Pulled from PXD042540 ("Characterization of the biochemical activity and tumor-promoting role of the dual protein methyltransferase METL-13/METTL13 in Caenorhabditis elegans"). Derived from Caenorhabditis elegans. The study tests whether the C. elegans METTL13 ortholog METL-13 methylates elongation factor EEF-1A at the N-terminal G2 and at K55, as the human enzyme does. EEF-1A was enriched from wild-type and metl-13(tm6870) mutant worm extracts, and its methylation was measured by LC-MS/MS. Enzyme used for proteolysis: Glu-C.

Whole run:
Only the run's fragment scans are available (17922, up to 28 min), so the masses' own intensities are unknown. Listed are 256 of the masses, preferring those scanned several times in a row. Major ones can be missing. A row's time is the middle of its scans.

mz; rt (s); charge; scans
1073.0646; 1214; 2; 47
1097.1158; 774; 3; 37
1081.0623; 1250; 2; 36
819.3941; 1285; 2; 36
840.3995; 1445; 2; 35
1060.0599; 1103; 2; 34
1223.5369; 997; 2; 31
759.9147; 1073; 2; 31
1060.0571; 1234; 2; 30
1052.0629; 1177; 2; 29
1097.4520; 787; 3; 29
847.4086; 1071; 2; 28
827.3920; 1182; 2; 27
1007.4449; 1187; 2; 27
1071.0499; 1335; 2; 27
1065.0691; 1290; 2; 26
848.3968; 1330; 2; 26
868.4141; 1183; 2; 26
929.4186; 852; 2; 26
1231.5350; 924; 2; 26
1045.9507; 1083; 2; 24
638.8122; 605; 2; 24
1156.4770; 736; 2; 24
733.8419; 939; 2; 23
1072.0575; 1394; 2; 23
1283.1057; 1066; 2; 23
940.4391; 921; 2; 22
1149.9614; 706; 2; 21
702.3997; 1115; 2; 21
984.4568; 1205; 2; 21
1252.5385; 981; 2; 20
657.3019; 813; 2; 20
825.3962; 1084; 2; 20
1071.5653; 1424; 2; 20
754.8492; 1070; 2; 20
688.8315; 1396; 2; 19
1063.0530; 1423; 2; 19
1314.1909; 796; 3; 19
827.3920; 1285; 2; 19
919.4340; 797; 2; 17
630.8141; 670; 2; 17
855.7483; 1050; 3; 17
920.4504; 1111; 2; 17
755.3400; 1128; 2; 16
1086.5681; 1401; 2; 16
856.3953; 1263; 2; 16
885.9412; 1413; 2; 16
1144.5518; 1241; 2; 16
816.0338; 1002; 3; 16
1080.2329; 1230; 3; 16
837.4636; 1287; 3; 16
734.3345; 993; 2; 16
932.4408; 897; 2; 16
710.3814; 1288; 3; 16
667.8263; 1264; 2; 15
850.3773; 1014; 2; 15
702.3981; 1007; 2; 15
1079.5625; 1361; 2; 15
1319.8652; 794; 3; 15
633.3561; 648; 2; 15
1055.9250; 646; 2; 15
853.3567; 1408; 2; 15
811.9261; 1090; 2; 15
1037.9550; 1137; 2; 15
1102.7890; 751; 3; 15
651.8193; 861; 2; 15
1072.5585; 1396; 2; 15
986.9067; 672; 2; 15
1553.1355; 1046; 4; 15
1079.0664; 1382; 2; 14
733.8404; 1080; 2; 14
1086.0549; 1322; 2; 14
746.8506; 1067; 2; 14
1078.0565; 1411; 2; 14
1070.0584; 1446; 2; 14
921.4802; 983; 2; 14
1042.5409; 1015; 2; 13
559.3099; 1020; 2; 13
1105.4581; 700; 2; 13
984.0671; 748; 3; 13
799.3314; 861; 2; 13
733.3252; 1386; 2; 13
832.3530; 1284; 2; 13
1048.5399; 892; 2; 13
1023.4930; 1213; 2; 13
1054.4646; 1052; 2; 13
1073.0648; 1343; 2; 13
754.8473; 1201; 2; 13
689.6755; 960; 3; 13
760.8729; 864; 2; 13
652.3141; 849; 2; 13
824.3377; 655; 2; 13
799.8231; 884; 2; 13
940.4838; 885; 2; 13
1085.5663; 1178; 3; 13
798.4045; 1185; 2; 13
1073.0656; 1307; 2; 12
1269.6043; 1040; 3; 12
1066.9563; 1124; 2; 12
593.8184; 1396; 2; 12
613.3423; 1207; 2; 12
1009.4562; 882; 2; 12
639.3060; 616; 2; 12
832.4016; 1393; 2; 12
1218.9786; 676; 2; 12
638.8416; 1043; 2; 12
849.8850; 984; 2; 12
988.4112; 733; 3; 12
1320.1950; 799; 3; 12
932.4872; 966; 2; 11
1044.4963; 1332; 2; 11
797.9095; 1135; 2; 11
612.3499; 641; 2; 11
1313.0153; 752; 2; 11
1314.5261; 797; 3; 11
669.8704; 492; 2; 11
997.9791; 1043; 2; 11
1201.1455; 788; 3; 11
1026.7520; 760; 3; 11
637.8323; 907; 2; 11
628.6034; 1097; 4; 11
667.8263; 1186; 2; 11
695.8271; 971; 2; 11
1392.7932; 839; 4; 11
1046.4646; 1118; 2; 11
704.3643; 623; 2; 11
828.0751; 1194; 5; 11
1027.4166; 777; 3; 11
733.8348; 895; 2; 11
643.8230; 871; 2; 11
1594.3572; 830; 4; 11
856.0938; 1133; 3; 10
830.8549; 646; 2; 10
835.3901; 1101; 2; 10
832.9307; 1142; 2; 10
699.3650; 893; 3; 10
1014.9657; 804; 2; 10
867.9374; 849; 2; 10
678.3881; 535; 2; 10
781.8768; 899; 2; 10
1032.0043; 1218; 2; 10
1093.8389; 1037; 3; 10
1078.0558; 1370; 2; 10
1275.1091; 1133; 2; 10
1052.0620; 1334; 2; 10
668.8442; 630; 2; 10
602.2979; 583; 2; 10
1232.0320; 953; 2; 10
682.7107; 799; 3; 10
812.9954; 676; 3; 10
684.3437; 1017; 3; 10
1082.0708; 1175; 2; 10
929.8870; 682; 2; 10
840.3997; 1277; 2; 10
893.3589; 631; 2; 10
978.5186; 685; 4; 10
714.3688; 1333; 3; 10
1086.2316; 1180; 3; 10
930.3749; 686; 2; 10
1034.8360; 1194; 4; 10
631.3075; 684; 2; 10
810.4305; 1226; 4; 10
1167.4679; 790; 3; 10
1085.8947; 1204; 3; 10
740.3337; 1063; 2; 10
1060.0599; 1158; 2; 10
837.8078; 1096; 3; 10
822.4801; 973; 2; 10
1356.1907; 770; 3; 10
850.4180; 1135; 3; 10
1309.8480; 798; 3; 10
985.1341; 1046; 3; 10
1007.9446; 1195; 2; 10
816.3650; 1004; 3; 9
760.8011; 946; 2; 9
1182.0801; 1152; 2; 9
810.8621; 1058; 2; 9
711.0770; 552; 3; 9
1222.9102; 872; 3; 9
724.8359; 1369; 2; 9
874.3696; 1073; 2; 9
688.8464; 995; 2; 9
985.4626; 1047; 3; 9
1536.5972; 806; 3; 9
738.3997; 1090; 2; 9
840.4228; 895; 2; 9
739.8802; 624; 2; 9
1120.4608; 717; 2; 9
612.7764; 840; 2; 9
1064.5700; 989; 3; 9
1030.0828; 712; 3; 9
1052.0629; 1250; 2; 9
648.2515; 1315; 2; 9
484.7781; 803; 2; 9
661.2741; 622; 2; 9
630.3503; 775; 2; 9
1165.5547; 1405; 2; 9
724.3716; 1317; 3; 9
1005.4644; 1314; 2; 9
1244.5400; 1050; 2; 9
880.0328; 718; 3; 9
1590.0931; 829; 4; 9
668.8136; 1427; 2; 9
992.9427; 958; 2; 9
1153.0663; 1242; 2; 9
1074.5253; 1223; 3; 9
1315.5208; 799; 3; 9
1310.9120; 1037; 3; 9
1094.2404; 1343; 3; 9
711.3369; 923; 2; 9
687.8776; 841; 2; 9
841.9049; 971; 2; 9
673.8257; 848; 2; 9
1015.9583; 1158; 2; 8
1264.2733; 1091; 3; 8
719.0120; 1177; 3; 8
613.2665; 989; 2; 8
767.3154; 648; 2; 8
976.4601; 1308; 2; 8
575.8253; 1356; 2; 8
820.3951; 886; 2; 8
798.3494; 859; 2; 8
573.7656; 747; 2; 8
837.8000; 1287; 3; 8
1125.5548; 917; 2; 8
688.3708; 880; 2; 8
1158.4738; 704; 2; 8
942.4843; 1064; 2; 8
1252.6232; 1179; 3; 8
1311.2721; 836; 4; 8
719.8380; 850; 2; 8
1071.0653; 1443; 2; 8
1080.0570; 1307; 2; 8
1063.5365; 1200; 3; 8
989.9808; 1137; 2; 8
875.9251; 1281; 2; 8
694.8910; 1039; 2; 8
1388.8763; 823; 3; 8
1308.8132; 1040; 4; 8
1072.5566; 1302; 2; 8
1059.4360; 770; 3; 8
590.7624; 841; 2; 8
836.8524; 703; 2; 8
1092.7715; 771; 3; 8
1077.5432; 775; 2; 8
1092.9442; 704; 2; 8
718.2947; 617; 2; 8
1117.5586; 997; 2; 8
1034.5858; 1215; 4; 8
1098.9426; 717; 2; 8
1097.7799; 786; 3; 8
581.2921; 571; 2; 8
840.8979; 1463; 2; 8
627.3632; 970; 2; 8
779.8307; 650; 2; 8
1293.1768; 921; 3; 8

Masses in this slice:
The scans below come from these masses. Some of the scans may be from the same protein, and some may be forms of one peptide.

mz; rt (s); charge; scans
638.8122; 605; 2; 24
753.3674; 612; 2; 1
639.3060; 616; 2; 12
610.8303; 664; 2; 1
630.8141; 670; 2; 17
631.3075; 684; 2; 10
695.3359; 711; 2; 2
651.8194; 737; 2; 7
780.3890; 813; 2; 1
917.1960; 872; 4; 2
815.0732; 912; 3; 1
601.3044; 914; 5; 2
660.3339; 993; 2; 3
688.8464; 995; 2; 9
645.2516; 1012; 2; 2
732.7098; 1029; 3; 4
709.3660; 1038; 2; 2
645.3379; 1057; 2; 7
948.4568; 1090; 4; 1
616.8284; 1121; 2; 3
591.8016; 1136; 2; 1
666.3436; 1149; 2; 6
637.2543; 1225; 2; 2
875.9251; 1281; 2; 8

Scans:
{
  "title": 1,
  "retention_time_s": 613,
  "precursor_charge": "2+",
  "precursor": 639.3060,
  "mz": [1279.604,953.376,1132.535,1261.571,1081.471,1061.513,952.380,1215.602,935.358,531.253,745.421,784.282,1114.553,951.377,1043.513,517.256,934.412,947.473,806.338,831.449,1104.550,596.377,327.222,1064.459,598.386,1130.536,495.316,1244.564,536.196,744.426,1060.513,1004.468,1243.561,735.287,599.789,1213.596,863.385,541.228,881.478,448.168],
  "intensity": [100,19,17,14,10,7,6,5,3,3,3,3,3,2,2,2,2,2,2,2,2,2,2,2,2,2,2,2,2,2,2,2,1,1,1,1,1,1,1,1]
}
Candidates:
  VVKPATM(+15.99)SNN(+0.98)AE	very weak, 30%
  VVKPATM(+15.99)SN(+0.98)NAE	very weak, 30%
  other	weak, 40%
The fragments leave the site open.
Protein: Glutamyl endopeptidase (sspA, P0C1U8, Staphylococcus aureus), a common contaminant, if the peptide is right
Peak identities (top candidate):
* 448.168 = y4
* 951.377 = y9
* 596.377 = b6
* 1130.536 = b11

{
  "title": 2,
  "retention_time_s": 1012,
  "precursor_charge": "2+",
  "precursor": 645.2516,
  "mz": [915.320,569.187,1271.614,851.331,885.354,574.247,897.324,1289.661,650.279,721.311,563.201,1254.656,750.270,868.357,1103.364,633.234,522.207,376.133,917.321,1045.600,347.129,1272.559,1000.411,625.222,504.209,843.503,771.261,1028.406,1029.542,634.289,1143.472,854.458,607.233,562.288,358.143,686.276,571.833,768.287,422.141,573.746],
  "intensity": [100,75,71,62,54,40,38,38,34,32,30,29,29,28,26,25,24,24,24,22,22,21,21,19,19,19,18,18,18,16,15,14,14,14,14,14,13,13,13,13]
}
Candidates:
  (+42.01)-TDYM(+15.99)AQM(+15.99)LNE	very strong, 99%
Protein: LUC7 related splicing factor homolog (CELE_Y119D3B.12, H2L0S8)
Peak identities:
* 650.279 = y5
* 721.311 = y6
* 868.357 = y7
* 569.187 = b4
* 768.287 = b6
* 915.320 = b7
* 1028.406 = b8
* 504.209 = y4-H2O
* 851.331 = y7-NH3
* 750.270 = b6-H2O
* 897.324 = b7-H2O
* 1000.411 = a8

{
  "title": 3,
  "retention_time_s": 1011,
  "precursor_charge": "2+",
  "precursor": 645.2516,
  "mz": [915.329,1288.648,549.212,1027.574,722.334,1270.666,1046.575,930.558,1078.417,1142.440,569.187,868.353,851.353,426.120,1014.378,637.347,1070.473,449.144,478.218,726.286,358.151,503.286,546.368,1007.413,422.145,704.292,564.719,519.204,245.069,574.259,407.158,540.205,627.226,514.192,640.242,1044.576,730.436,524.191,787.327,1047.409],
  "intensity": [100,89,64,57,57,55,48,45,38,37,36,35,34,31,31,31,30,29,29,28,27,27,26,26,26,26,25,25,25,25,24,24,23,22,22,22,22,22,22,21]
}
The same precursor as scan 2 and at about the same time. The peaks in common include that scan's b4, b7 and y7.
Candidates:
  (+42.01)-TDYM(+15.99)AQM(+15.99)LNE	strong, 90%
Protein: LUC7 related splicing factor homolog (CELE_Y119D3B.12, H2L0S8)
Peak identities:
* 868.353 = y7
* 569.187 = b4
* 915.329 = b7
* 1142.440 = b9
* 704.292 = y6-NH3
* 1014.378 = y8-NH3

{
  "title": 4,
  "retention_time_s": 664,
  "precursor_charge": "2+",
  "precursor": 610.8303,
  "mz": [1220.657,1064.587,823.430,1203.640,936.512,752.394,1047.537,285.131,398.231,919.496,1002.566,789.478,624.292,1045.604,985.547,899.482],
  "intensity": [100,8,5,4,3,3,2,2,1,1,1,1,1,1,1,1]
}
Candidates:
  GVQIAKKYNAE	very strong, 99%
Protein: Serine hydroxymethyltransferase (mel-32, P50432)
Peak identities:
* 624.292 = y5
* 752.394 = y6
* 823.430 = y7
* 936.512 = y8
* 1064.587 = y9
* 1002.566 = b9
* 919.496 = y8-NH3
* 1047.537 = y9-NH3
* 985.547 = b9-NH3
* 1220.657 = prec

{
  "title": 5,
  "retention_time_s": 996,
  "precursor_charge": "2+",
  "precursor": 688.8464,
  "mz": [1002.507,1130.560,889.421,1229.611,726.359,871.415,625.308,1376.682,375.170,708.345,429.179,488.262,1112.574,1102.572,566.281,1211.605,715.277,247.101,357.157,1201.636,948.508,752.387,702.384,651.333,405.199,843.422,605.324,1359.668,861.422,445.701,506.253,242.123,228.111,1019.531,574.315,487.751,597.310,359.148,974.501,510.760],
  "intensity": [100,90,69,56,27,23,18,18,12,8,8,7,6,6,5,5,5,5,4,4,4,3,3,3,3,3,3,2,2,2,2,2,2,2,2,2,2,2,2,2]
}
Candidates:
  GHYAPVTYIQVE	very strong, 99%
Protein: Glutamyl endopeptidase (sspA, P0C1U8, Staphylococcus aureus), a common contaminant
Peak identities:
* 488.262 = y4
* 651.333 = y5
* 752.387 = y6
* 948.508 = y8
* 1019.531 = y9
* 625.308 = b6
* 726.359 = b7
* 889.421 = b8
* 1002.507 = b9
* 1130.560 = b10
* 1229.611 = b11
* 708.345 = b7-H2O
* 871.415 = b8-H2O
* 1112.574 = b10-H2O
* 1211.605 = b11-H2O
* 597.310 = a6
* 861.422 = a8
* 974.501 = a9
* 1102.572 = a10
* 1201.636 = a11
* 1376.682 = prec
* 702.384 = internal PVTYIQ

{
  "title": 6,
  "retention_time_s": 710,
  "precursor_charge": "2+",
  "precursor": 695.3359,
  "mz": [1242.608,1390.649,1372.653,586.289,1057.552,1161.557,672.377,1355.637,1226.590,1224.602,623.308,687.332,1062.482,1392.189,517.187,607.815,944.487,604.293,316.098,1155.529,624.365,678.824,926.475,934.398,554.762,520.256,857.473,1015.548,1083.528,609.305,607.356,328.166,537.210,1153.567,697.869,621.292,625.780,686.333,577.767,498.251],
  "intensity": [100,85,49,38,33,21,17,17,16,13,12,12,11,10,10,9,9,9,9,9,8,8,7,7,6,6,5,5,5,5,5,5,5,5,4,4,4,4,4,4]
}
Candidates:
  EVVKPATMSNNAE	very strong, 99%
Protein: Glutamyl endopeptidase (sspA, P0C1U8, Staphylococcus aureus), a common contaminant
Peak identities:
* 934.398 = y9
* 1062.482 = y10
* 1161.557 = y11
* 624.365 = b6
* 1057.552 = b10
* 586.289 = b11^2
* 1242.608 = b12
* 517.187 = y5-NH3
* 607.356 = b6-NH3
* 926.475 = b9-NH3
* 520.256 = b10-H2O^2
* 1153.567 = b11-H2O
* 577.767 = b11-NH3^2
* 1224.602 = b12-H2O
* 686.333 = prec-H2O^2

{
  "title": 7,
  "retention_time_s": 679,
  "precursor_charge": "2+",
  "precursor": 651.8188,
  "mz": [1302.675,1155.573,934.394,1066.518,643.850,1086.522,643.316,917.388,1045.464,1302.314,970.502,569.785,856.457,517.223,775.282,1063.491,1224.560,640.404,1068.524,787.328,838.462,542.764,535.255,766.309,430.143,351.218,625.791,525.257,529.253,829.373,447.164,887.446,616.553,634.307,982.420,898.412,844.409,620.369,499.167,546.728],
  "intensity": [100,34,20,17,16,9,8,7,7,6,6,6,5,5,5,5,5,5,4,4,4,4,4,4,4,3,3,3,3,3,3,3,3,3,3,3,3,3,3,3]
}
Candidates:
  (+42.01)-VVKPATMSNNAE	very weak, 35%
  other	moderate, 65%
Protein: Glutamyl endopeptidase (sspA, P0C1U8, Staphylococcus aureus), a common contaminant, if the peptide is right
Peak identities:
* 766.309 = y7
* 934.394 = y9
* 856.457 = b8
* 970.502 = b9
* 1155.573 = b11
* 1045.464 = y10-NH3
* 620.369 = b6-H2O
* 838.462 = b8-H2O
* 1066.518 = b10-H2O
* 569.785 = b11-NH3^2
* 643.316 = prec-NH3^2
* 447.164 = internal MSNN

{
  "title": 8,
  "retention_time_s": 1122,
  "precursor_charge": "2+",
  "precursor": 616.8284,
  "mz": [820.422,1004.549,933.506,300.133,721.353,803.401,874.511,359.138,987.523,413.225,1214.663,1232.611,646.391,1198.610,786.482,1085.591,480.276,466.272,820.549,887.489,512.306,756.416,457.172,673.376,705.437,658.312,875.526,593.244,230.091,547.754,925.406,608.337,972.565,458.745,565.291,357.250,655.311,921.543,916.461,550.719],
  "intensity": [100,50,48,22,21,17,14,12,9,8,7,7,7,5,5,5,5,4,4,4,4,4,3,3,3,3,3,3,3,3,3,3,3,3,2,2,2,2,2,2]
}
Candidates:
  DLAIVKFSPNE	very strong, 99%
Protein: Glutamyl endopeptidase (sspA, P0C1U8, Staphylococcus aureus), a common contaminant
Peak identities:
* 721.353 = y6
* 820.422 = y7
* 933.506 = y8
* 1004.549 = y9
* 512.306 = b5
* 874.511 = b8
* 1085.591 = b10
* 803.401 = y7-NH3
* 916.461 = y8-NH3
* 458.745 = y8-NH3^2
* 987.523 = y9-NH3

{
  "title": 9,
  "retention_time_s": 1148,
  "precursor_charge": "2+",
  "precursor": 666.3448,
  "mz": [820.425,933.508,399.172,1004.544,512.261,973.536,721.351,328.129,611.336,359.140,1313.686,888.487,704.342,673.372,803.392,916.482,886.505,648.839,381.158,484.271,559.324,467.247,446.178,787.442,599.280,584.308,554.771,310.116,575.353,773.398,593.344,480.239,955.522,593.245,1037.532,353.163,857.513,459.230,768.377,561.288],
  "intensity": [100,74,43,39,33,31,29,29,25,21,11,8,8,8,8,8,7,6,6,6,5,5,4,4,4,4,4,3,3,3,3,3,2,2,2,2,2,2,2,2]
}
Against scan 8, this peptide measures about 99.03 Da heavier. The peaks in common include that scan's y6, y7, y8 and y9. Moved by the same mass: scan 8's b5 to 611.336 (b6 here), b8 to 973.536 (b9 here).
Candidates:
  (+42.01)-GDLAIVKFSPNE	moderate, 70%
  other	very weak, 30%
Protein: Glutamyl endopeptidase (sspA, P0C1U8, Staphylococcus aureus), a common contaminant, if the peptide is right
Peak identities:
* 593.245 = y5
* 721.351 = y6
* 820.425 = y7
* 933.508 = y8
* 467.247 = y8^2
* 1004.544 = y9
* 559.324 = y10^2
* 611.336 = b6
* 886.505 = b8
* 973.536 = b9
* 803.392 = y7-NH3
* 916.482 = y8-NH3
* 955.522 = b9-H2O
* 584.308 = b11-NH3^2

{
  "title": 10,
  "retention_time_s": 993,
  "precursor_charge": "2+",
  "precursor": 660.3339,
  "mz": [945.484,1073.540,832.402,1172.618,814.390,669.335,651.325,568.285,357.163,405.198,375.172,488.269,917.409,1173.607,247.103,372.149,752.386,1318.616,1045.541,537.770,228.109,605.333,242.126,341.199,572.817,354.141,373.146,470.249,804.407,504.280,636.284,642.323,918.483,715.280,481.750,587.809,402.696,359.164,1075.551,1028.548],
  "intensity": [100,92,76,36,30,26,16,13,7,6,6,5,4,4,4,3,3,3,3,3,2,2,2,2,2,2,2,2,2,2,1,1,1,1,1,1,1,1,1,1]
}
Against scan 5, the neutral mass is about 57.03 Da lighter. Recurring here: that scan's y4, y5 and y6. Moved by the same mass: scan 5's b6 to 568.285 (b5 here), b7 to 669.335 (b6 here), b8 to 832.402 (b7 here), b9 to 945.484 (b8 here), b10 to 1073.540 (b9 here).
Candidates:
  HYAPVTYIQVE	very strong, 99%
Protein: Glutamyl endopeptidase (sspA, P0C1U8, Staphylococcus aureus), a common contaminant
Peak identities:
* 488.269 = y4
* 651.325 = y5
* 752.386 = y6
* 568.285 = b5
* 669.335 = b6
* 832.402 = b7
* 945.484 = b8
* 1073.540 = b9
* 1172.618 = b10
* 814.390 = b7-H2O
* 804.407 = a7
* 1045.541 = a9
* 504.280 = internal YIQV

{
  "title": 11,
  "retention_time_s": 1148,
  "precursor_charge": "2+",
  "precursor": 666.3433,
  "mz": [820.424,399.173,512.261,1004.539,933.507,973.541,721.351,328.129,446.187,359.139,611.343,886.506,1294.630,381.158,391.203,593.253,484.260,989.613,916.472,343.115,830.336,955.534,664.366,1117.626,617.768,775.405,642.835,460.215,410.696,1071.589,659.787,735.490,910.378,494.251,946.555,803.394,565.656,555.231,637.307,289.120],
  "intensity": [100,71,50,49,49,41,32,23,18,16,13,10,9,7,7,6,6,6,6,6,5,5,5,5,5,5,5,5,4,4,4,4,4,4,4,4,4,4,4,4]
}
Compared with scan 8, the neutral mass is about 99.03 Da heavier. The peaks in common include that scan's y6, y7, y8 and y9. Shifted by that mass: that scan's b5 to 611.343 (b6 here), b8 to 973.541 (b9 here).
Candidates:
  (+42.01)-GDLAIVKFSPNE	moderate, 65%
  other	very weak, 35%
Protein: Glutamyl endopeptidase (sspA, P0C1U8, Staphylococcus aureus), a common contaminant, if the peptide is right
Peak identities:
* 446.187 = y4
* 593.253 = y5
* 721.351 = y6
* 820.424 = y7
* 933.507 = y8
* 1004.539 = y9
* 1117.626 = y10
* 611.343 = b6
* 886.506 = b8
* 973.541 = b9
* 803.394 = y7-NH3
* 916.472 = y8-NH3
* 955.534 = b9-H2O

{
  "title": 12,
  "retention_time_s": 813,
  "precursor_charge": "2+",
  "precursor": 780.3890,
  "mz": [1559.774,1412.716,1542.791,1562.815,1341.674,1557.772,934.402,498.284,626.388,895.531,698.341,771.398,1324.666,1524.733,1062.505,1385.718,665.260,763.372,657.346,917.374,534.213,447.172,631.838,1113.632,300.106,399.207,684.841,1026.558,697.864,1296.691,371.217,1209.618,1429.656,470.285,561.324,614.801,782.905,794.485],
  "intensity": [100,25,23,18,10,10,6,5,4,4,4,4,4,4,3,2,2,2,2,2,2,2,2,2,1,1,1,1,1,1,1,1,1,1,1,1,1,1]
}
Relative to scan 6, the neutral mass is about 170.11 Da heavier. The peaks in common include scan 6's y9 and y10. Shifted by that mass: that scan's b6 to 794.485 (b8 here), b12 to 1412.716 (b14 here).
Candidates:
  IGEVVKPATMSNNAE	very strong, 99%
Protein: Glutamyl endopeptidase (sspA, P0C1U8, Staphylococcus aureus), a common contaminant
Peak identities:
* 534.213 = y5
* 665.260 = y6
* 934.402 = y9
* 1062.505 = y10
* 498.284 = b5
* 626.388 = b6
* 794.485 = b8
* 895.531 = b9
* 1026.558 = b10
* 1341.674 = b13
* 1412.716 = b14
* 917.374 = y9-NH3
* 1429.656 = y14-NH3
* 1209.618 = b12-H2O
* 1324.666 = b13-NH3
* 697.864 = b14-H2O^2
* 698.341 = b14-NH3^2
* 771.398 = prec-H2O^2
* 1559.774 = prec

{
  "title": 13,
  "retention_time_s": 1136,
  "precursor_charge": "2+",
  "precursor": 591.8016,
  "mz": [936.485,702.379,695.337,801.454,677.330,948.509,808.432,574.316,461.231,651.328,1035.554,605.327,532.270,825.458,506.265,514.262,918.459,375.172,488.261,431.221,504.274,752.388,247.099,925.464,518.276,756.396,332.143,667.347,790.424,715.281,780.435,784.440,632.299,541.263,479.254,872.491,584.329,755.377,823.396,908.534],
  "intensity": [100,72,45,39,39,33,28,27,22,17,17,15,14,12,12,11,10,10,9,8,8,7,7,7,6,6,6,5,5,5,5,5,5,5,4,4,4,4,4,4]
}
Against scan 10, the neutral mass is about 137.06 Da lighter. Recurring here: that scan's y5 and y6. Moved by the same mass: scan 10's b5 to 431.221 (b4 here), b6 to 532.270 (b5 here), b7 to 695.337 (b6 here), b8 to 808.432 (b7 here), b9 to 936.485 (b8 here).
Candidates:
  YAPVTYIQVE	very strong, 99%
Protein: Glutamyl endopeptidase (sspA, P0C1U8, Staphylococcus aureus), a common contaminant
Peak identities:
* 651.328 = y5
* 752.388 = y6
* 948.509 = y8
* 431.221 = b4
* 532.270 = b5
* 695.337 = b6
* 808.432 = b7
* 936.485 = b8
* 1035.554 = b9
* 514.262 = b5-H2O
* 677.330 = b6-H2O
* 790.424 = b7-H2O
* 918.459 = b8-H2O
* 667.347 = a6
* 780.435 = a7
* 506.265 = internal TYIQ
* 702.379 = internal PVTYIQ

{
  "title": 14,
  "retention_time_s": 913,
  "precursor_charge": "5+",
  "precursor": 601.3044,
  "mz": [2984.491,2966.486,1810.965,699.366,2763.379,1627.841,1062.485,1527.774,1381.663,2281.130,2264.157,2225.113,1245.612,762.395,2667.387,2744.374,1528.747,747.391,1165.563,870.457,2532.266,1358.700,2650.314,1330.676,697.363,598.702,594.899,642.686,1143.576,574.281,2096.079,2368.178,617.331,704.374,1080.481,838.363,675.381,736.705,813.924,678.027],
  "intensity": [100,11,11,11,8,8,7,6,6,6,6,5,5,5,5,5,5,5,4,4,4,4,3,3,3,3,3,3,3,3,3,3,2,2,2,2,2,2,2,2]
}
Candidates:
  QITKYSGEGDLAIVKFSPNEQNKHIGE	strong, 90%
Protein: Glutamyl endopeptidase (sspA, P0C1U8, Staphylococcus aureus), a common contaminant
Peak identities:
* 697.363 = y6
* 1165.563 = y10
* 1527.774 = y13
* 813.924 = y14^2
* 870.457 = y15^2
* 1810.965 = y16
* 2096.079 = y19
* 699.366 = y19^3
* 2225.113 = y20
* 2532.266 = y23
* 1330.676 = y24^2
* 574.281 = y10-H2O^2
* 1381.663 = y12-H2O
* 2264.157 = y21-H2O
* 2744.374 = y25-NH3
* 617.331 = b5-NH3
* 704.374 = b6-NH3
* 1062.485 = b10-NH3
* 1245.612 = b12-H2O
* 1358.700 = b13-H2O
* 2667.387 = b24-H2O

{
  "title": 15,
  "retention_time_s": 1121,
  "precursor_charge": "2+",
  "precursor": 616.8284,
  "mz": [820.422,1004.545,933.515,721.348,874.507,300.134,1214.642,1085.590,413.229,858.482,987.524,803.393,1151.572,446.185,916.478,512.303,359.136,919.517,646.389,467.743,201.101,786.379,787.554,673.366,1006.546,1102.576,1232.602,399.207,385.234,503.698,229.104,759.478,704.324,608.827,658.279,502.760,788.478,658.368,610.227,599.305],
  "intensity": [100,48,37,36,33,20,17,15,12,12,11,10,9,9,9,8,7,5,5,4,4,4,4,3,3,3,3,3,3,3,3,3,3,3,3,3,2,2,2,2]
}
The same precursor as scan 8 and at about the same time. Recurring here: scan 8's b5, b8, b10, y6, y7, y8 and y9.
Candidates:
  DLAIVKFSPNE	very strong, 99%
Protein: Glutamyl endopeptidase (sspA, P0C1U8, Staphylococcus aureus), a common contaminant
Peak identities:
* 446.185 = y4
* 721.348 = y6
* 820.422 = y7
* 933.515 = y8
* 1004.545 = y9
* 512.303 = b5
* 874.507 = b8
* 1085.590 = b10
* 704.324 = y6-NH3
* 803.393 = y7-NH3
* 916.478 = y8-NH3
* 987.524 = y9-NH3
* 385.234 = b7-H2O^2

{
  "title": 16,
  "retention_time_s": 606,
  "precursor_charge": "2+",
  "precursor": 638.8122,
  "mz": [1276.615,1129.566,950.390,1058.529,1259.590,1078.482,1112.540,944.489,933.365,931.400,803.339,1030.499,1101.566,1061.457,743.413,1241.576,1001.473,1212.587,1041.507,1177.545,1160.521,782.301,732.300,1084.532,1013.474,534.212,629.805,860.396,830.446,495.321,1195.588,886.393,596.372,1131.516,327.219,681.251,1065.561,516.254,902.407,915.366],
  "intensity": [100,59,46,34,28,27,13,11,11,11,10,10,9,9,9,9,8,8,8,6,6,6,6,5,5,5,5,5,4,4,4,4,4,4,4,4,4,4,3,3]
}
Relative to scan 12, this peptide measures about 283.15 Da lighter. The peaks in common include scan 12's y5. Moved by the same mass: that scan's b10 to 743.413 (b7 here), b13 to 1058.529 (b10 here), b14 to 1129.566 (b11 here).
Candidates:
  VVKPATM(+15.99)SNNAE	very strong, 99%
Protein: Glutamyl endopeptidase (sspA, P0C1U8, Staphylococcus aureus), a common contaminant
Peak identities:
* 534.212 = y5
* 681.251 = y6
* 782.301 = y7
* 950.390 = y9
* 1078.482 = y10
* 1177.545 = y11
* 495.321 = b5
* 596.372 = b6
* 743.413 = b7
* 830.446 = b8
* 944.489 = b9
* 1058.529 = b10
* 1129.566 = b11
* 886.393 = y9-CH4SO
* 933.365 = y9-NH3
* 1061.457 = y10-NH3
* 1160.521 = y11-NH3
* 1041.507 = b10-NH3
* 1065.561 = b11-CH4SO
* 1112.540 = b11-NH3
* 1101.566 = a11
* 629.805 = prec-H2O^2
* 1276.615 = prec

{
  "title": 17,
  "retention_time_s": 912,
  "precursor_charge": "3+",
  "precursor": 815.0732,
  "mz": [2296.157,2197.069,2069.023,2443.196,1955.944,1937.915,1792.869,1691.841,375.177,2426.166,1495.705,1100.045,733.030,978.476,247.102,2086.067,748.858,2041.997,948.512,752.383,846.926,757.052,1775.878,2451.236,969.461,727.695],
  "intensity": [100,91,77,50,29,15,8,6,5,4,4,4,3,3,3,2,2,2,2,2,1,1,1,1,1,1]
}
Against scan 5, this peptide measures about 1066.52 Da heavier. The peaks in common include that scan's y6 and y8. Moved by the same mass: that scan's b6 to 1691.841 (b15 here), b7 to 1792.869 (b16 here), b8 to 1955.944 (b17 here), b9 to 2069.023 (b18 here), b10 to 2197.069 (b19 here).
Candidates:
  RHQITDTTNGHYAPVTYIQVE	strong, 90%
Protein: Glutamyl endopeptidase (sspA, P0C1U8, Staphylococcus aureus), a common contaminant
Peak identities:
* 752.383 = y6
* 948.512 = y8
* 846.926 = y15^2
* 1495.705 = b13
* 1691.841 = b15
* 1792.869 = b16
* 1955.944 = b17
* 978.476 = b17^2
* 2069.023 = b18
* 2197.069 = b19
* 2296.157 = b20
* 1775.878 = b16-NH3
* 1937.915 = b17-H2O
* 969.461 = b17-H2O^2
* 2443.196 = prec

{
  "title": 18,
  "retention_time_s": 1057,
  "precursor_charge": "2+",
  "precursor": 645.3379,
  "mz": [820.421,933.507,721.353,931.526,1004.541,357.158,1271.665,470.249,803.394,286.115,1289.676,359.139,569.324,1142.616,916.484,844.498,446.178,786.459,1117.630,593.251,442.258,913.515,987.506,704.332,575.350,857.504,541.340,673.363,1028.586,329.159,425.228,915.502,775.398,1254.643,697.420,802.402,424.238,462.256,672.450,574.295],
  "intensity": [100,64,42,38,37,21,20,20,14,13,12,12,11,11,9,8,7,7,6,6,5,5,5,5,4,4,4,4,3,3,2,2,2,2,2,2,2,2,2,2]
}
Against scan 8, this peptide measures about 57.02 Da heavier. Recurring here: that scan's y6, y7, y8 and y9. Shifted by that mass: scan 8's b5 to 569.324 (b6 here), b8 to 931.526 (b9 here), b10 to 1142.616 (b11 here).
Candidates:
  GDLAIVKFSPNE	very strong, 99%
Protein: Glutamyl endopeptidase (sspA, P0C1U8, Staphylococcus aureus), a common contaminant
Peak identities:
* 593.251 = y5
* 721.353 = y6
* 820.421 = y7
* 933.507 = y8
* 1004.541 = y9
* 1117.630 = y10
* 569.324 = b6
* 697.420 = b7
* 844.498 = b8
* 931.526 = b9
* 1028.586 = b10
* 1142.616 = b11
* 704.332 = y6-NH3
* 802.402 = y7-H2O
* 803.394 = y7-NH3
* 915.502 = y8-H2O
* 916.484 = y8-NH3
* 987.506 = y9-NH3
* 913.515 = b9-H2O
* 1289.676 = prec

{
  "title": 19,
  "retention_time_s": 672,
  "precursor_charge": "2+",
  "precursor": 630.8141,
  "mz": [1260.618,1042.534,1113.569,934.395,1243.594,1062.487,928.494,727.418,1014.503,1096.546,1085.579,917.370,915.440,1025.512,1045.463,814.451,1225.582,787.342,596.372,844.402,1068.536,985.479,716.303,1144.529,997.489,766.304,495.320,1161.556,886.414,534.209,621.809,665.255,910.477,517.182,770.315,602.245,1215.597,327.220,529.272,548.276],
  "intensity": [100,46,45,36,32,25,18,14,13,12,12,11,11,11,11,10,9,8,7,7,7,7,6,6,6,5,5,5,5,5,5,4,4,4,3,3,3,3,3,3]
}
Against scan 16, the neutral mass is about 16.00 Da lighter. Shared peaks include that scan's b6 and y5. Shifted by that mass: scan 16's b7 to 727.418, b8 to 814.451, b9 to 928.494, b10 to 1042.534, b11 to 1113.569.
Candidates:
  VVKPATMSNNAE	very strong, 99%
Protein: Glutamyl endopeptidase (sspA, P0C1U8, Staphylococcus aureus), a common contaminant
Peak identities:
* 534.209 = y5
* 665.255 = y6
* 766.304 = y7
* 934.395 = y9
* 1062.487 = y10
* 1161.556 = y11
* 596.372 = b6
* 727.418 = b7
* 814.451 = b8
* 928.494 = b9
* 1042.534 = b10
* 1113.569 = b11
* 517.182 = y5-NH3
* 917.370 = y9-NH3
* 1045.463 = y10-NH3
* 1144.529 = y11-NH3
* 910.477 = b9-H2O
* 1025.512 = b10-NH3
* 1096.546 = b11-NH3
* 548.276 = b11-H2O^2
* 1085.579 = a11
* 621.809 = prec-H2O^2
* 1260.618 = prec

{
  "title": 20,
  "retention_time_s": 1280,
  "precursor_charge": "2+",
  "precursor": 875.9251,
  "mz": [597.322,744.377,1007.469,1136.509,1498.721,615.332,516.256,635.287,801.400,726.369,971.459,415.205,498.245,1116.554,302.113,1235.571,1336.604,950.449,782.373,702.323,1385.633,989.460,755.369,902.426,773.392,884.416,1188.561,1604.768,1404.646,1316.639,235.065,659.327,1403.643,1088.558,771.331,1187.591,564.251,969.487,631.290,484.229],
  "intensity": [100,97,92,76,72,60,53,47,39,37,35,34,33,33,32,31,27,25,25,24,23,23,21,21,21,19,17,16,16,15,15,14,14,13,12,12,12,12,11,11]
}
Candidates: unassigned

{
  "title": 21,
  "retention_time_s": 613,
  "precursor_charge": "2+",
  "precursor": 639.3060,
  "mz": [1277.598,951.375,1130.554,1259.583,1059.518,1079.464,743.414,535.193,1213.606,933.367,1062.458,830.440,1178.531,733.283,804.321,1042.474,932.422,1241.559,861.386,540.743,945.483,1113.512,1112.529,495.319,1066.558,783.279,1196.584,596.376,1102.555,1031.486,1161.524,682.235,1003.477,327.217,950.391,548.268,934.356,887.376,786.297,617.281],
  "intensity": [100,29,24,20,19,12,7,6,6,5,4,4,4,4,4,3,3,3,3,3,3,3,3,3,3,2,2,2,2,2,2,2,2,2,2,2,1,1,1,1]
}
Compared with scan 16, this peptide measures about 0.99 Da heavier. The peaks in common include that scan's b6, b7 and b8. Moved by the same mass: scan 16's b9 to 945.483, b10 to 1059.518, b11 to 1130.554, y5 to 535.193, y6 to 682.235.
Candidates:
  VVKPATM(+15.99)SN(+0.98)NAE	moderate, 75%
  VVKPATM(+15.99)SNN(+0.98)AE	very weak, 25%
The fragments leave the site open.
Protein: Glutamyl endopeptidase (sspA, P0C1U8, Staphylococcus aureus), a common contaminant
Peak identities (top candidate):
* 535.193 = y5
* 682.235 = y6
* 783.279 = y7
* 951.375 = y9
* 1079.464 = y10
* 1178.531 = y11
* 596.376 = b6
* 743.414 = b7
* 830.440 = b8
* 945.483 = b9
* 1059.518 = b10
* 1130.554 = b11
* 887.376 = y9-CH4SO
* 933.367 = y9-H2O
* 934.356 = y9-NH3
* 1062.458 = y10-NH3
* 1161.524 = y11-NH3
* 1042.474 = b10-NH3
* 1066.558 = b11-CH4SO
* 1112.529 = b11-H2O
* 1113.512 = b11-NH3
* 1102.555 = a11
* 1277.598 = prec

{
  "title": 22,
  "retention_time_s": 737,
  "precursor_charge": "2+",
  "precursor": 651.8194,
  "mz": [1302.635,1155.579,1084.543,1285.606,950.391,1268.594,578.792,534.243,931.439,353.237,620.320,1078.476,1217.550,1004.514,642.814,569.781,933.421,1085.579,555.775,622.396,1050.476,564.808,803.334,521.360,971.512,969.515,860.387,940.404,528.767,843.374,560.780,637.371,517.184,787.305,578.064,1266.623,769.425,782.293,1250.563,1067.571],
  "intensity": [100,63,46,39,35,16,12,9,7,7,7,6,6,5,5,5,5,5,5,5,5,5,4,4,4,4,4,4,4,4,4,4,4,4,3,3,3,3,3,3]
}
Compared with scan 16, the neutral mass is about 26.01 Da heavier. Shared peaks include scan 16's y7, y9 and y10. Moved by the same mass: scan 16's b6 to 622.396, b7 to 769.425, b10 to 1084.543, b11 to 1155.579.
Candidates:
  (+26.02)-VVKPATM(+15.99)SNNAE	moderate, 80%
  other	very weak, 20%
Protein: Glutamyl endopeptidase (sspA, P0C1U8, Staphylococcus aureus), a common contaminant, if the peptide is right
Peak identities:
* 782.293 = y7
* 950.391 = y9
* 1078.476 = y10
* 622.396 = b6
* 769.425 = b7
* 1084.543 = b10
* 1155.579 = b11
* 517.184 = y5-NH3
* 569.781 = b11-NH3^2
* 642.814 = prec-H2O^2
* 1302.635 = prec

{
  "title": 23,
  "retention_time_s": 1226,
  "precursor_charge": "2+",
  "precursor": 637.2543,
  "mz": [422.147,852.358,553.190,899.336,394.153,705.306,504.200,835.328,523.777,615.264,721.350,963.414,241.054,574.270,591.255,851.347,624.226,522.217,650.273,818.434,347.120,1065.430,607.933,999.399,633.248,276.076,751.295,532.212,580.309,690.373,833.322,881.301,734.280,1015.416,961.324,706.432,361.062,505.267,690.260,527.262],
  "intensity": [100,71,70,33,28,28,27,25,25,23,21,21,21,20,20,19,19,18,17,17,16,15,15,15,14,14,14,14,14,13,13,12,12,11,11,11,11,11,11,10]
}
Relative to scan 2, the neutral mass is about 15.99 Da lighter. Shared peaks include scan 2's y5. Moved by the same mass: scan 2's b4 to 553.190, y7 to 852.358.
Candidates:
  (+42.01)-TDYMAQM(+15.99)LNE	very strong, 99%
Protein: LUC7 related splicing factor homolog (CELE_Y119D3B.12, H2L0S8)
Peak identities:
* 522.217 = y4
* 650.273 = y5
* 852.358 = y7
* 1015.416 = y8
* 422.147 = b3
* 553.190 = b4
* 624.226 = b5
* 504.200 = y4-H2O
* 633.248 = y5-NH3
* 835.328 = y7-NH3
* 734.280 = b6-H2O
* 881.301 = b7-H2O
* 394.153 = a3

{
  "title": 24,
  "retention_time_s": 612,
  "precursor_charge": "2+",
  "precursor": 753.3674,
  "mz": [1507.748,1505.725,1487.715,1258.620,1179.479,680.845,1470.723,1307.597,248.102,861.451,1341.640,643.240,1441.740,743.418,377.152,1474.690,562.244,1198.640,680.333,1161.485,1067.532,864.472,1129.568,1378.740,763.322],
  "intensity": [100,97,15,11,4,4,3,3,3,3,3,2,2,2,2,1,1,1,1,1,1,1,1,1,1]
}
Relative to scan 16, the neutral mass is about 229.11 Da heavier. Recurring here: that scan's b7 and b11. Moved by the same mass: scan 16's y5 to 763.322 (y7 here), y9 to 1179.479 (y11 here), y10 to 1307.597 (y12 here).
Candidates:
  VVKPATM(+15.99)SNNAETQ	strong, 90%
Protein: Glutamyl endopeptidase (sspA, P0C1U8, Staphylococcus aureus), a common contaminant
Peak identities:
* 562.244 = y5
* 763.322 = y7
* 1179.479 = y11
* 1307.597 = y12
* 743.418 = b7
* 1129.568 = b11
* 1258.620 = b12
* 680.333 = b13^2
* 1161.485 = y11-H2O
* 1341.640 = b13-H2O
* 1505.725 = prec

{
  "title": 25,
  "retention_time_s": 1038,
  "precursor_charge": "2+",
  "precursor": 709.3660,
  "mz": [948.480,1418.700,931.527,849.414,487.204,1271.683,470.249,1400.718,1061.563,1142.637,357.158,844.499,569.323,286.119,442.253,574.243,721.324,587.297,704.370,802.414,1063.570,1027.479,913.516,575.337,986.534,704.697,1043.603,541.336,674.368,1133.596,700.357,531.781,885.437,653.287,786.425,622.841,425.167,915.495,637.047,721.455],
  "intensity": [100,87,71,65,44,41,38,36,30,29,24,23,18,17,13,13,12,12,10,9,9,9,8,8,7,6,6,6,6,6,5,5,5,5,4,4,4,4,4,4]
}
Compared with scan 18, the neutral mass is about 128.06 Da heavier. Recurring here: scan 18's b6, b8, b9 and b11. Shifted by that mass: that scan's y5 to 721.324 (y6 here), y6 to 849.414 (y7 here), y7 to 948.480 (y8 here), y8 to 1061.563 (y9 here).
Candidates:
  GDLAIVKFSPNEQ	very strong, 99%
Protein: Glutamyl endopeptidase (sspA, P0C1U8, Staphylococcus aureus), a common contaminant
Peak identities:
* 574.243 = y5
* 721.324 = y6
* 849.414 = y7
* 948.480 = y8
* 1061.563 = y9
* 569.323 = b6
* 844.499 = b8
* 931.527 = b9
* 1142.637 = b11
* 1271.683 = b12
* 913.516 = b9-H2O
* 541.336 = a6
* 700.357 = prec-H2O^2

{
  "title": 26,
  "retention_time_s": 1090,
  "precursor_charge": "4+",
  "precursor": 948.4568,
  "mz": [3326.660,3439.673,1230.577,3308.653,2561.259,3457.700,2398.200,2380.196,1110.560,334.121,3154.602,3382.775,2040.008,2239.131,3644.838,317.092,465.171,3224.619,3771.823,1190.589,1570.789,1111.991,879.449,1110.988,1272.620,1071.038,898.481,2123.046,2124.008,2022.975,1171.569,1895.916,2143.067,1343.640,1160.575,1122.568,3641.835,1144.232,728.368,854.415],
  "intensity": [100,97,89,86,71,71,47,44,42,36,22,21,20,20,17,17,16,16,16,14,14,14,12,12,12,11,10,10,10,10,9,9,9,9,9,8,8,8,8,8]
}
Candidates:
  VVKPATMSNNAETQVNQNITVTGYPGDKPVATMWE	strong, 90%
Protein: Glutamyl endopeptidase (sspA, P0C1U8, Staphylococcus aureus), a common contaminant
Peak identities:
* 1230.577 = y11
* 1160.575 = y21^2
* 1343.640 = b13
* 1570.789 = b15
* 2040.008 = b19
* 1071.038 = b20^2
* 2398.200 = b23
* 2561.259 = b24
* 3154.602 = b30
* 3326.660 = b32
* 3457.700 = b33
* 2022.975 = b19-NH3
* 2123.046 = b20-H2O
* 2124.008 = b20-NH3
* 2380.196 = b23-H2O
* 1190.589 = b23-H2O^2
* 1272.620 = b24-NH3^2
* 3308.653 = b32-H2O
* 3439.673 = b33-H2O
* 1895.916 = prec^2

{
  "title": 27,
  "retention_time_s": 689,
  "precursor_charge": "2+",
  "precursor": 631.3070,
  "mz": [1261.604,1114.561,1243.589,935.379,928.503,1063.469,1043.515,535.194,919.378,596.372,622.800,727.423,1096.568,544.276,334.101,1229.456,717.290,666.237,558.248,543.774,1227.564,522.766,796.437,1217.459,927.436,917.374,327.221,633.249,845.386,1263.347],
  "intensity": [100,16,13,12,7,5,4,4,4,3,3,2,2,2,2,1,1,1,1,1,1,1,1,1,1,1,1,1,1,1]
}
Relative to scan 19, this peptide measures about 0.99 Da heavier. Recurring here: scan 19's b6, b7 and b9. Shifted by that mass: scan 19's b10 to 1043.515, b11 to 1114.561, y5 to 535.194, y6 to 666.237, y9 to 935.379.
Candidates:
  VVKPATMSNN(+0.98)AE	strong, 85%
  VVKPATMSN(+0.98)NAE	very weak, 10%
The fragments leave the site open.
Protein: Glutamyl endopeptidase (sspA, P0C1U8, Staphylococcus aureus), a common contaminant
Peak identities (top candidate):
* 535.194 = y5
* 666.237 = y6
* 935.379 = y9
* 1063.469 = y10
* 596.372 = b6
* 727.423 = b7
* 928.503 = b9
* 1043.515 = b10
* 1114.561 = b11
* 917.374 = y9-H2O
* 796.437 = b8-H2O
* 622.800 = prec-NH3^2
* 1261.604 = prec

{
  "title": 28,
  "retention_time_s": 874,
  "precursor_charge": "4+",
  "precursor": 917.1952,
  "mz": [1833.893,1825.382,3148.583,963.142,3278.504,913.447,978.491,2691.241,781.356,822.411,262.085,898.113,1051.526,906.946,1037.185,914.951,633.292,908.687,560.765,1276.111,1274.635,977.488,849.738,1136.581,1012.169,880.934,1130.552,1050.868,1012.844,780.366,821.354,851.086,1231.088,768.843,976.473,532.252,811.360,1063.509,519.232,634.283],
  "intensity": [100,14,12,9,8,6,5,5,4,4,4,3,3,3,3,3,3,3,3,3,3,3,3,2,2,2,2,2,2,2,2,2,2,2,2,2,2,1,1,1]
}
Candidates:
  LDRYQSYHTIYRNFINNLYQSSNRSVADVE	weak, 60%
  other	weak, 40%
Protein: Potassium channel domain-containing protein (twk-4, Q23386), if the peptide is right
Peak identities:
* 532.252 = y5
* 976.473 = y9
* 978.491 = y17^2
* 1063.509 = b8
* 977.488 = b15-NH3^2

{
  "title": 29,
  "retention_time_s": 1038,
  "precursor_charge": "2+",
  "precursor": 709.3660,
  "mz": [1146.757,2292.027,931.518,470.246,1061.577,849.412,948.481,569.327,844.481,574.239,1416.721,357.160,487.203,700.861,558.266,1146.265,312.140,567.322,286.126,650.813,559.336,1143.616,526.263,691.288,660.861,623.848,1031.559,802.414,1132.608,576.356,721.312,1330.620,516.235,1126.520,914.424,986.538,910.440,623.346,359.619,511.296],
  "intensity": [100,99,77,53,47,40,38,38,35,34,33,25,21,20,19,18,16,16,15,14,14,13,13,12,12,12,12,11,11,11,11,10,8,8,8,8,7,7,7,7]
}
The same precursor as scan 25 and at about the same time. Recurring here: scan 25's b6, b8, b9, y5, y6, y7, y8 and y9.
Candidates:
  GDLAIVKFSPNEQ	very strong, 99%
Protein: Glutamyl endopeptidase (sspA, P0C1U8, Staphylococcus aureus), a common contaminant
Peak identities:
* 574.239 = y5
* 721.312 = y6
* 849.412 = y7
* 948.481 = y8
* 1061.577 = y9
* 1132.608 = y10
* 623.346 = y11^2
* 569.327 = b6
* 844.481 = b8
* 931.518 = b9
* 700.861 = prec-NH3^2

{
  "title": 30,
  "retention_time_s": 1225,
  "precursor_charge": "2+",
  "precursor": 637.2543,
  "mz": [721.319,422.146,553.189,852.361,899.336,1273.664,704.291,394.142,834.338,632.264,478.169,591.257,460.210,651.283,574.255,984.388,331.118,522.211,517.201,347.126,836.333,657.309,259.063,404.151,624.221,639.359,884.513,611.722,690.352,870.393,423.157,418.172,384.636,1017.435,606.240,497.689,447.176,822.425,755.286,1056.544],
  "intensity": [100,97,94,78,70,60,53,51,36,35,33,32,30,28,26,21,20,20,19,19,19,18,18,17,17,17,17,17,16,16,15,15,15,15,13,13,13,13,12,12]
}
The same precursor as scan 23 and at about the same time. Recurring here: scan 23's b4, b5 and y7.
Candidates:
  (+42.01)-TDYMAQM(+15.99)LNE	strong, 90%
Protein: LUC7 related splicing factor homolog (CELE_Y119D3B.12, H2L0S8)
Peak identities:
* 721.319 = y6
* 852.361 = y7
* 553.189 = b4
* 624.221 = b5
* 899.336 = b7
* 632.264 = y5-H2O
* 704.291 = y6-NH3
* 834.338 = y7-H2O
* 404.151 = b3-H2O

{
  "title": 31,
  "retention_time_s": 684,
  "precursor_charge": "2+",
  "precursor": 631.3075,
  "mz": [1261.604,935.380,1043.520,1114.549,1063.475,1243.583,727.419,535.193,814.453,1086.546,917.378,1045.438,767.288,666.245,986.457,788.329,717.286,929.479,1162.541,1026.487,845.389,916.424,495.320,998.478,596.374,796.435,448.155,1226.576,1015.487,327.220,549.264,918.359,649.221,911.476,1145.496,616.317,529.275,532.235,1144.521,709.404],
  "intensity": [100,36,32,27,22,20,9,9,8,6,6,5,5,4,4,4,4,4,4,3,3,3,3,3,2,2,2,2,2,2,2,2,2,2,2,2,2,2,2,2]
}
The same precursor as scan 27 and at about the same time. A modification may sit on another residue here, which would move the fragments between the two sites. The peaks in common include scan 27's b6, b7, b10, b11, y5, y6, y9 and y10.
Candidates:
  VVKPATMSN(+0.98)NAE	strong, 90%
  VVKPATMSNN(+0.98)AE	very weak, 5%
The fragments leave the site open.
Protein: Glutamyl endopeptidase (sspA, P0C1U8, Staphylococcus aureus), a common contaminant
Peak identities (top candidate):
* 535.193 = y5
* 666.245 = y6
* 767.288 = y7
* 935.380 = y9
* 1063.475 = y10
* 532.235 = y10^2
* 1162.541 = y11
* 495.320 = b5
* 596.374 = b6
* 727.419 = b7
* 814.453 = b8
* 929.479 = b9
* 1043.520 = b10
* 1114.549 = b11
* 649.221 = y6-NH3
* 917.378 = y9-H2O
* 918.359 = y9-NH3
* 1144.521 = y11-H2O
* 1145.496 = y11-NH3
* 709.404 = b7-H2O
* 796.435 = b8-H2O
* 911.476 = b9-H2O
* 1026.487 = b10-NH3
* 549.264 = b11-NH3^2
* 1261.604 = prec

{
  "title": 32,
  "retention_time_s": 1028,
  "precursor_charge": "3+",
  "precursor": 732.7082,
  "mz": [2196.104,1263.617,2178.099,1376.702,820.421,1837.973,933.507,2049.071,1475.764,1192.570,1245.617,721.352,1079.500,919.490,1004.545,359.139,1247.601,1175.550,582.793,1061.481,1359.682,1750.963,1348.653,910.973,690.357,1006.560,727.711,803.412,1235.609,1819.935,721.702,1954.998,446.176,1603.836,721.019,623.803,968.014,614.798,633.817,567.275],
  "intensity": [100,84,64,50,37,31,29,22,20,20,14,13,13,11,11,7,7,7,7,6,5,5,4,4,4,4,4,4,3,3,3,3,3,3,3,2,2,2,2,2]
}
Relative to scan 18, the neutral mass is about 906.44 Da heavier. Recurring here: scan 18's y6, y7, y8 and y9. Moved by the same mass: that scan's b6 to 1475.764 (b14 here), b8 to 1750.963 (b16 here), b9 to 1837.973 (b17 here), b11 to 2049.071 (b19 here).
Candidates:
  QITKYSGEGDLAIVKFSPNE	very strong, 99%
Protein: Glutamyl endopeptidase (sspA, P0C1U8, Staphylococcus aureus), a common contaminant
Peak identities:
* 721.352 = y6
* 820.421 = y7
* 933.507 = y8
* 1004.545 = y9
* 1954.998 = y18
* 1079.500 = b10
* 1192.570 = b11
* 1263.617 = b12
* 1376.702 = b13
* 1475.764 = b14
* 1750.963 = b16
* 1837.973 = b17
* 919.490 = b17^2
* 968.014 = b18^2
* 2049.071 = b19
* 1061.481 = b10-H2O
* 1175.550 = b11-NH3
* 1245.617 = b12-H2O
* 623.803 = b12-NH3^2
* 1359.682 = b13-NH3
* 910.973 = b17-NH3^2

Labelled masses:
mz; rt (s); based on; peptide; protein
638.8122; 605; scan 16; VVKPATM(+15.99)SNNAE; sspA of Staphylococcus aureus, a contaminant
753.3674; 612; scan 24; VVKPATM(+15.99)SNNAETQ; sspA of Staphylococcus aureus, a contaminant
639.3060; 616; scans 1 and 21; VVKPATM(+15.99)SN(+0.98)NAE (site uncertain); sspA of Staphylococcus aureus, a contaminant
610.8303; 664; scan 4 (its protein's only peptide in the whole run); GVQIAKKYNAE; mel-32 (rests on one peptide)
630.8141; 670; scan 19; VVKPATMSNNAE; sspA of Staphylococcus aureus, a contaminant
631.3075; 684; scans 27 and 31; VVKPATMSN(+0.98)NAE (site uncertain); sspA of Staphylococcus aureus, a contaminant
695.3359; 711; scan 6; EVVKPATMSNNAE; sspA of Staphylococcus aureus, a contaminant
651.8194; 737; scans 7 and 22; (+26.02)-VVKPATM(+15.99)SNNAE (uncertain); sspA of Staphylococcus aureus, a contaminant, if the peptide is right
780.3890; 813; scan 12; IGEVVKPATMSNNAE; sspA of Staphylococcus aureus, a contaminant
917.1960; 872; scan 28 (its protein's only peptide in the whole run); LDRYQSYHTIYRNFINNLYQSSNRSVADVE (uncertain); twk-4, if the peptide is right (rests on one peptide)
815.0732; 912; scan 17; RHQITDTTNGHYAPVTYIQVE; sspA of Staphylococcus aureus, a contaminant
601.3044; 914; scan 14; QITKYSGEGDLAIVKFSPNEQNKHIGE; sspA of Staphylococcus aureus, a contaminant
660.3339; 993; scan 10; HYAPVTYIQVE; sspA of Staphylococcus aureus, a contaminant
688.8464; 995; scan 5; GHYAPVTYIQVE; sspA of Staphylococcus aureus, a contaminant
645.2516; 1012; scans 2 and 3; (+42.01)-TDYM(+15.99)AQM(+15.99)LNE; LUC7 related splicing factor homolog (H2L0S8)
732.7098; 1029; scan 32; QITKYSGEGDLAIVKFSPNE; sspA of Staphylococcus aureus, a contaminant
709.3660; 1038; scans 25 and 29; GDLAIVKFSPNEQ; sspA of Staphylococcus aureus, a contaminant
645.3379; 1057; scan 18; GDLAIVKFSPNE; sspA of Staphylococcus aureus, a contaminant
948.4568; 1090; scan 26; VVKPATMSNNAETQVNQNITVTGYPGDKPVATMWE; sspA of Staphylococcus aureus, a contaminant
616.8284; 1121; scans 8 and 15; DLAIVKFSPNE; sspA of Staphylococcus aureus, a contaminant
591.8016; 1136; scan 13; YAPVTYIQVE; sspA of Staphylococcus aureus, a contaminant
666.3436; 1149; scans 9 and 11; (+42.01)-GDLAIVKFSPNE (uncertain); sspA of Staphylococcus aureus, a contaminant, if the peptide is right
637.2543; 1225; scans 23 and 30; (+42.01)-TDYMAQM(+15.99)LNE; LUC7 related splicing factor homolog (H2L0S8)
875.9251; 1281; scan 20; unknown; -

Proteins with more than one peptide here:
- Scans 5, 6, 8, 10, 12, 13, 14, 15, 16, 17, 18, 19, 21, 24, 25, 26, 27, 29, 31 and 32: 14 peptides of Glutamyl endopeptidase (sspA, P0C1U8, Staphylococcus aureus), a common contaminant. These scans cover residues 76-96 and 152-213 of its 336 residues. Scans 1, 7, 9, 11 and 22 may belong here too.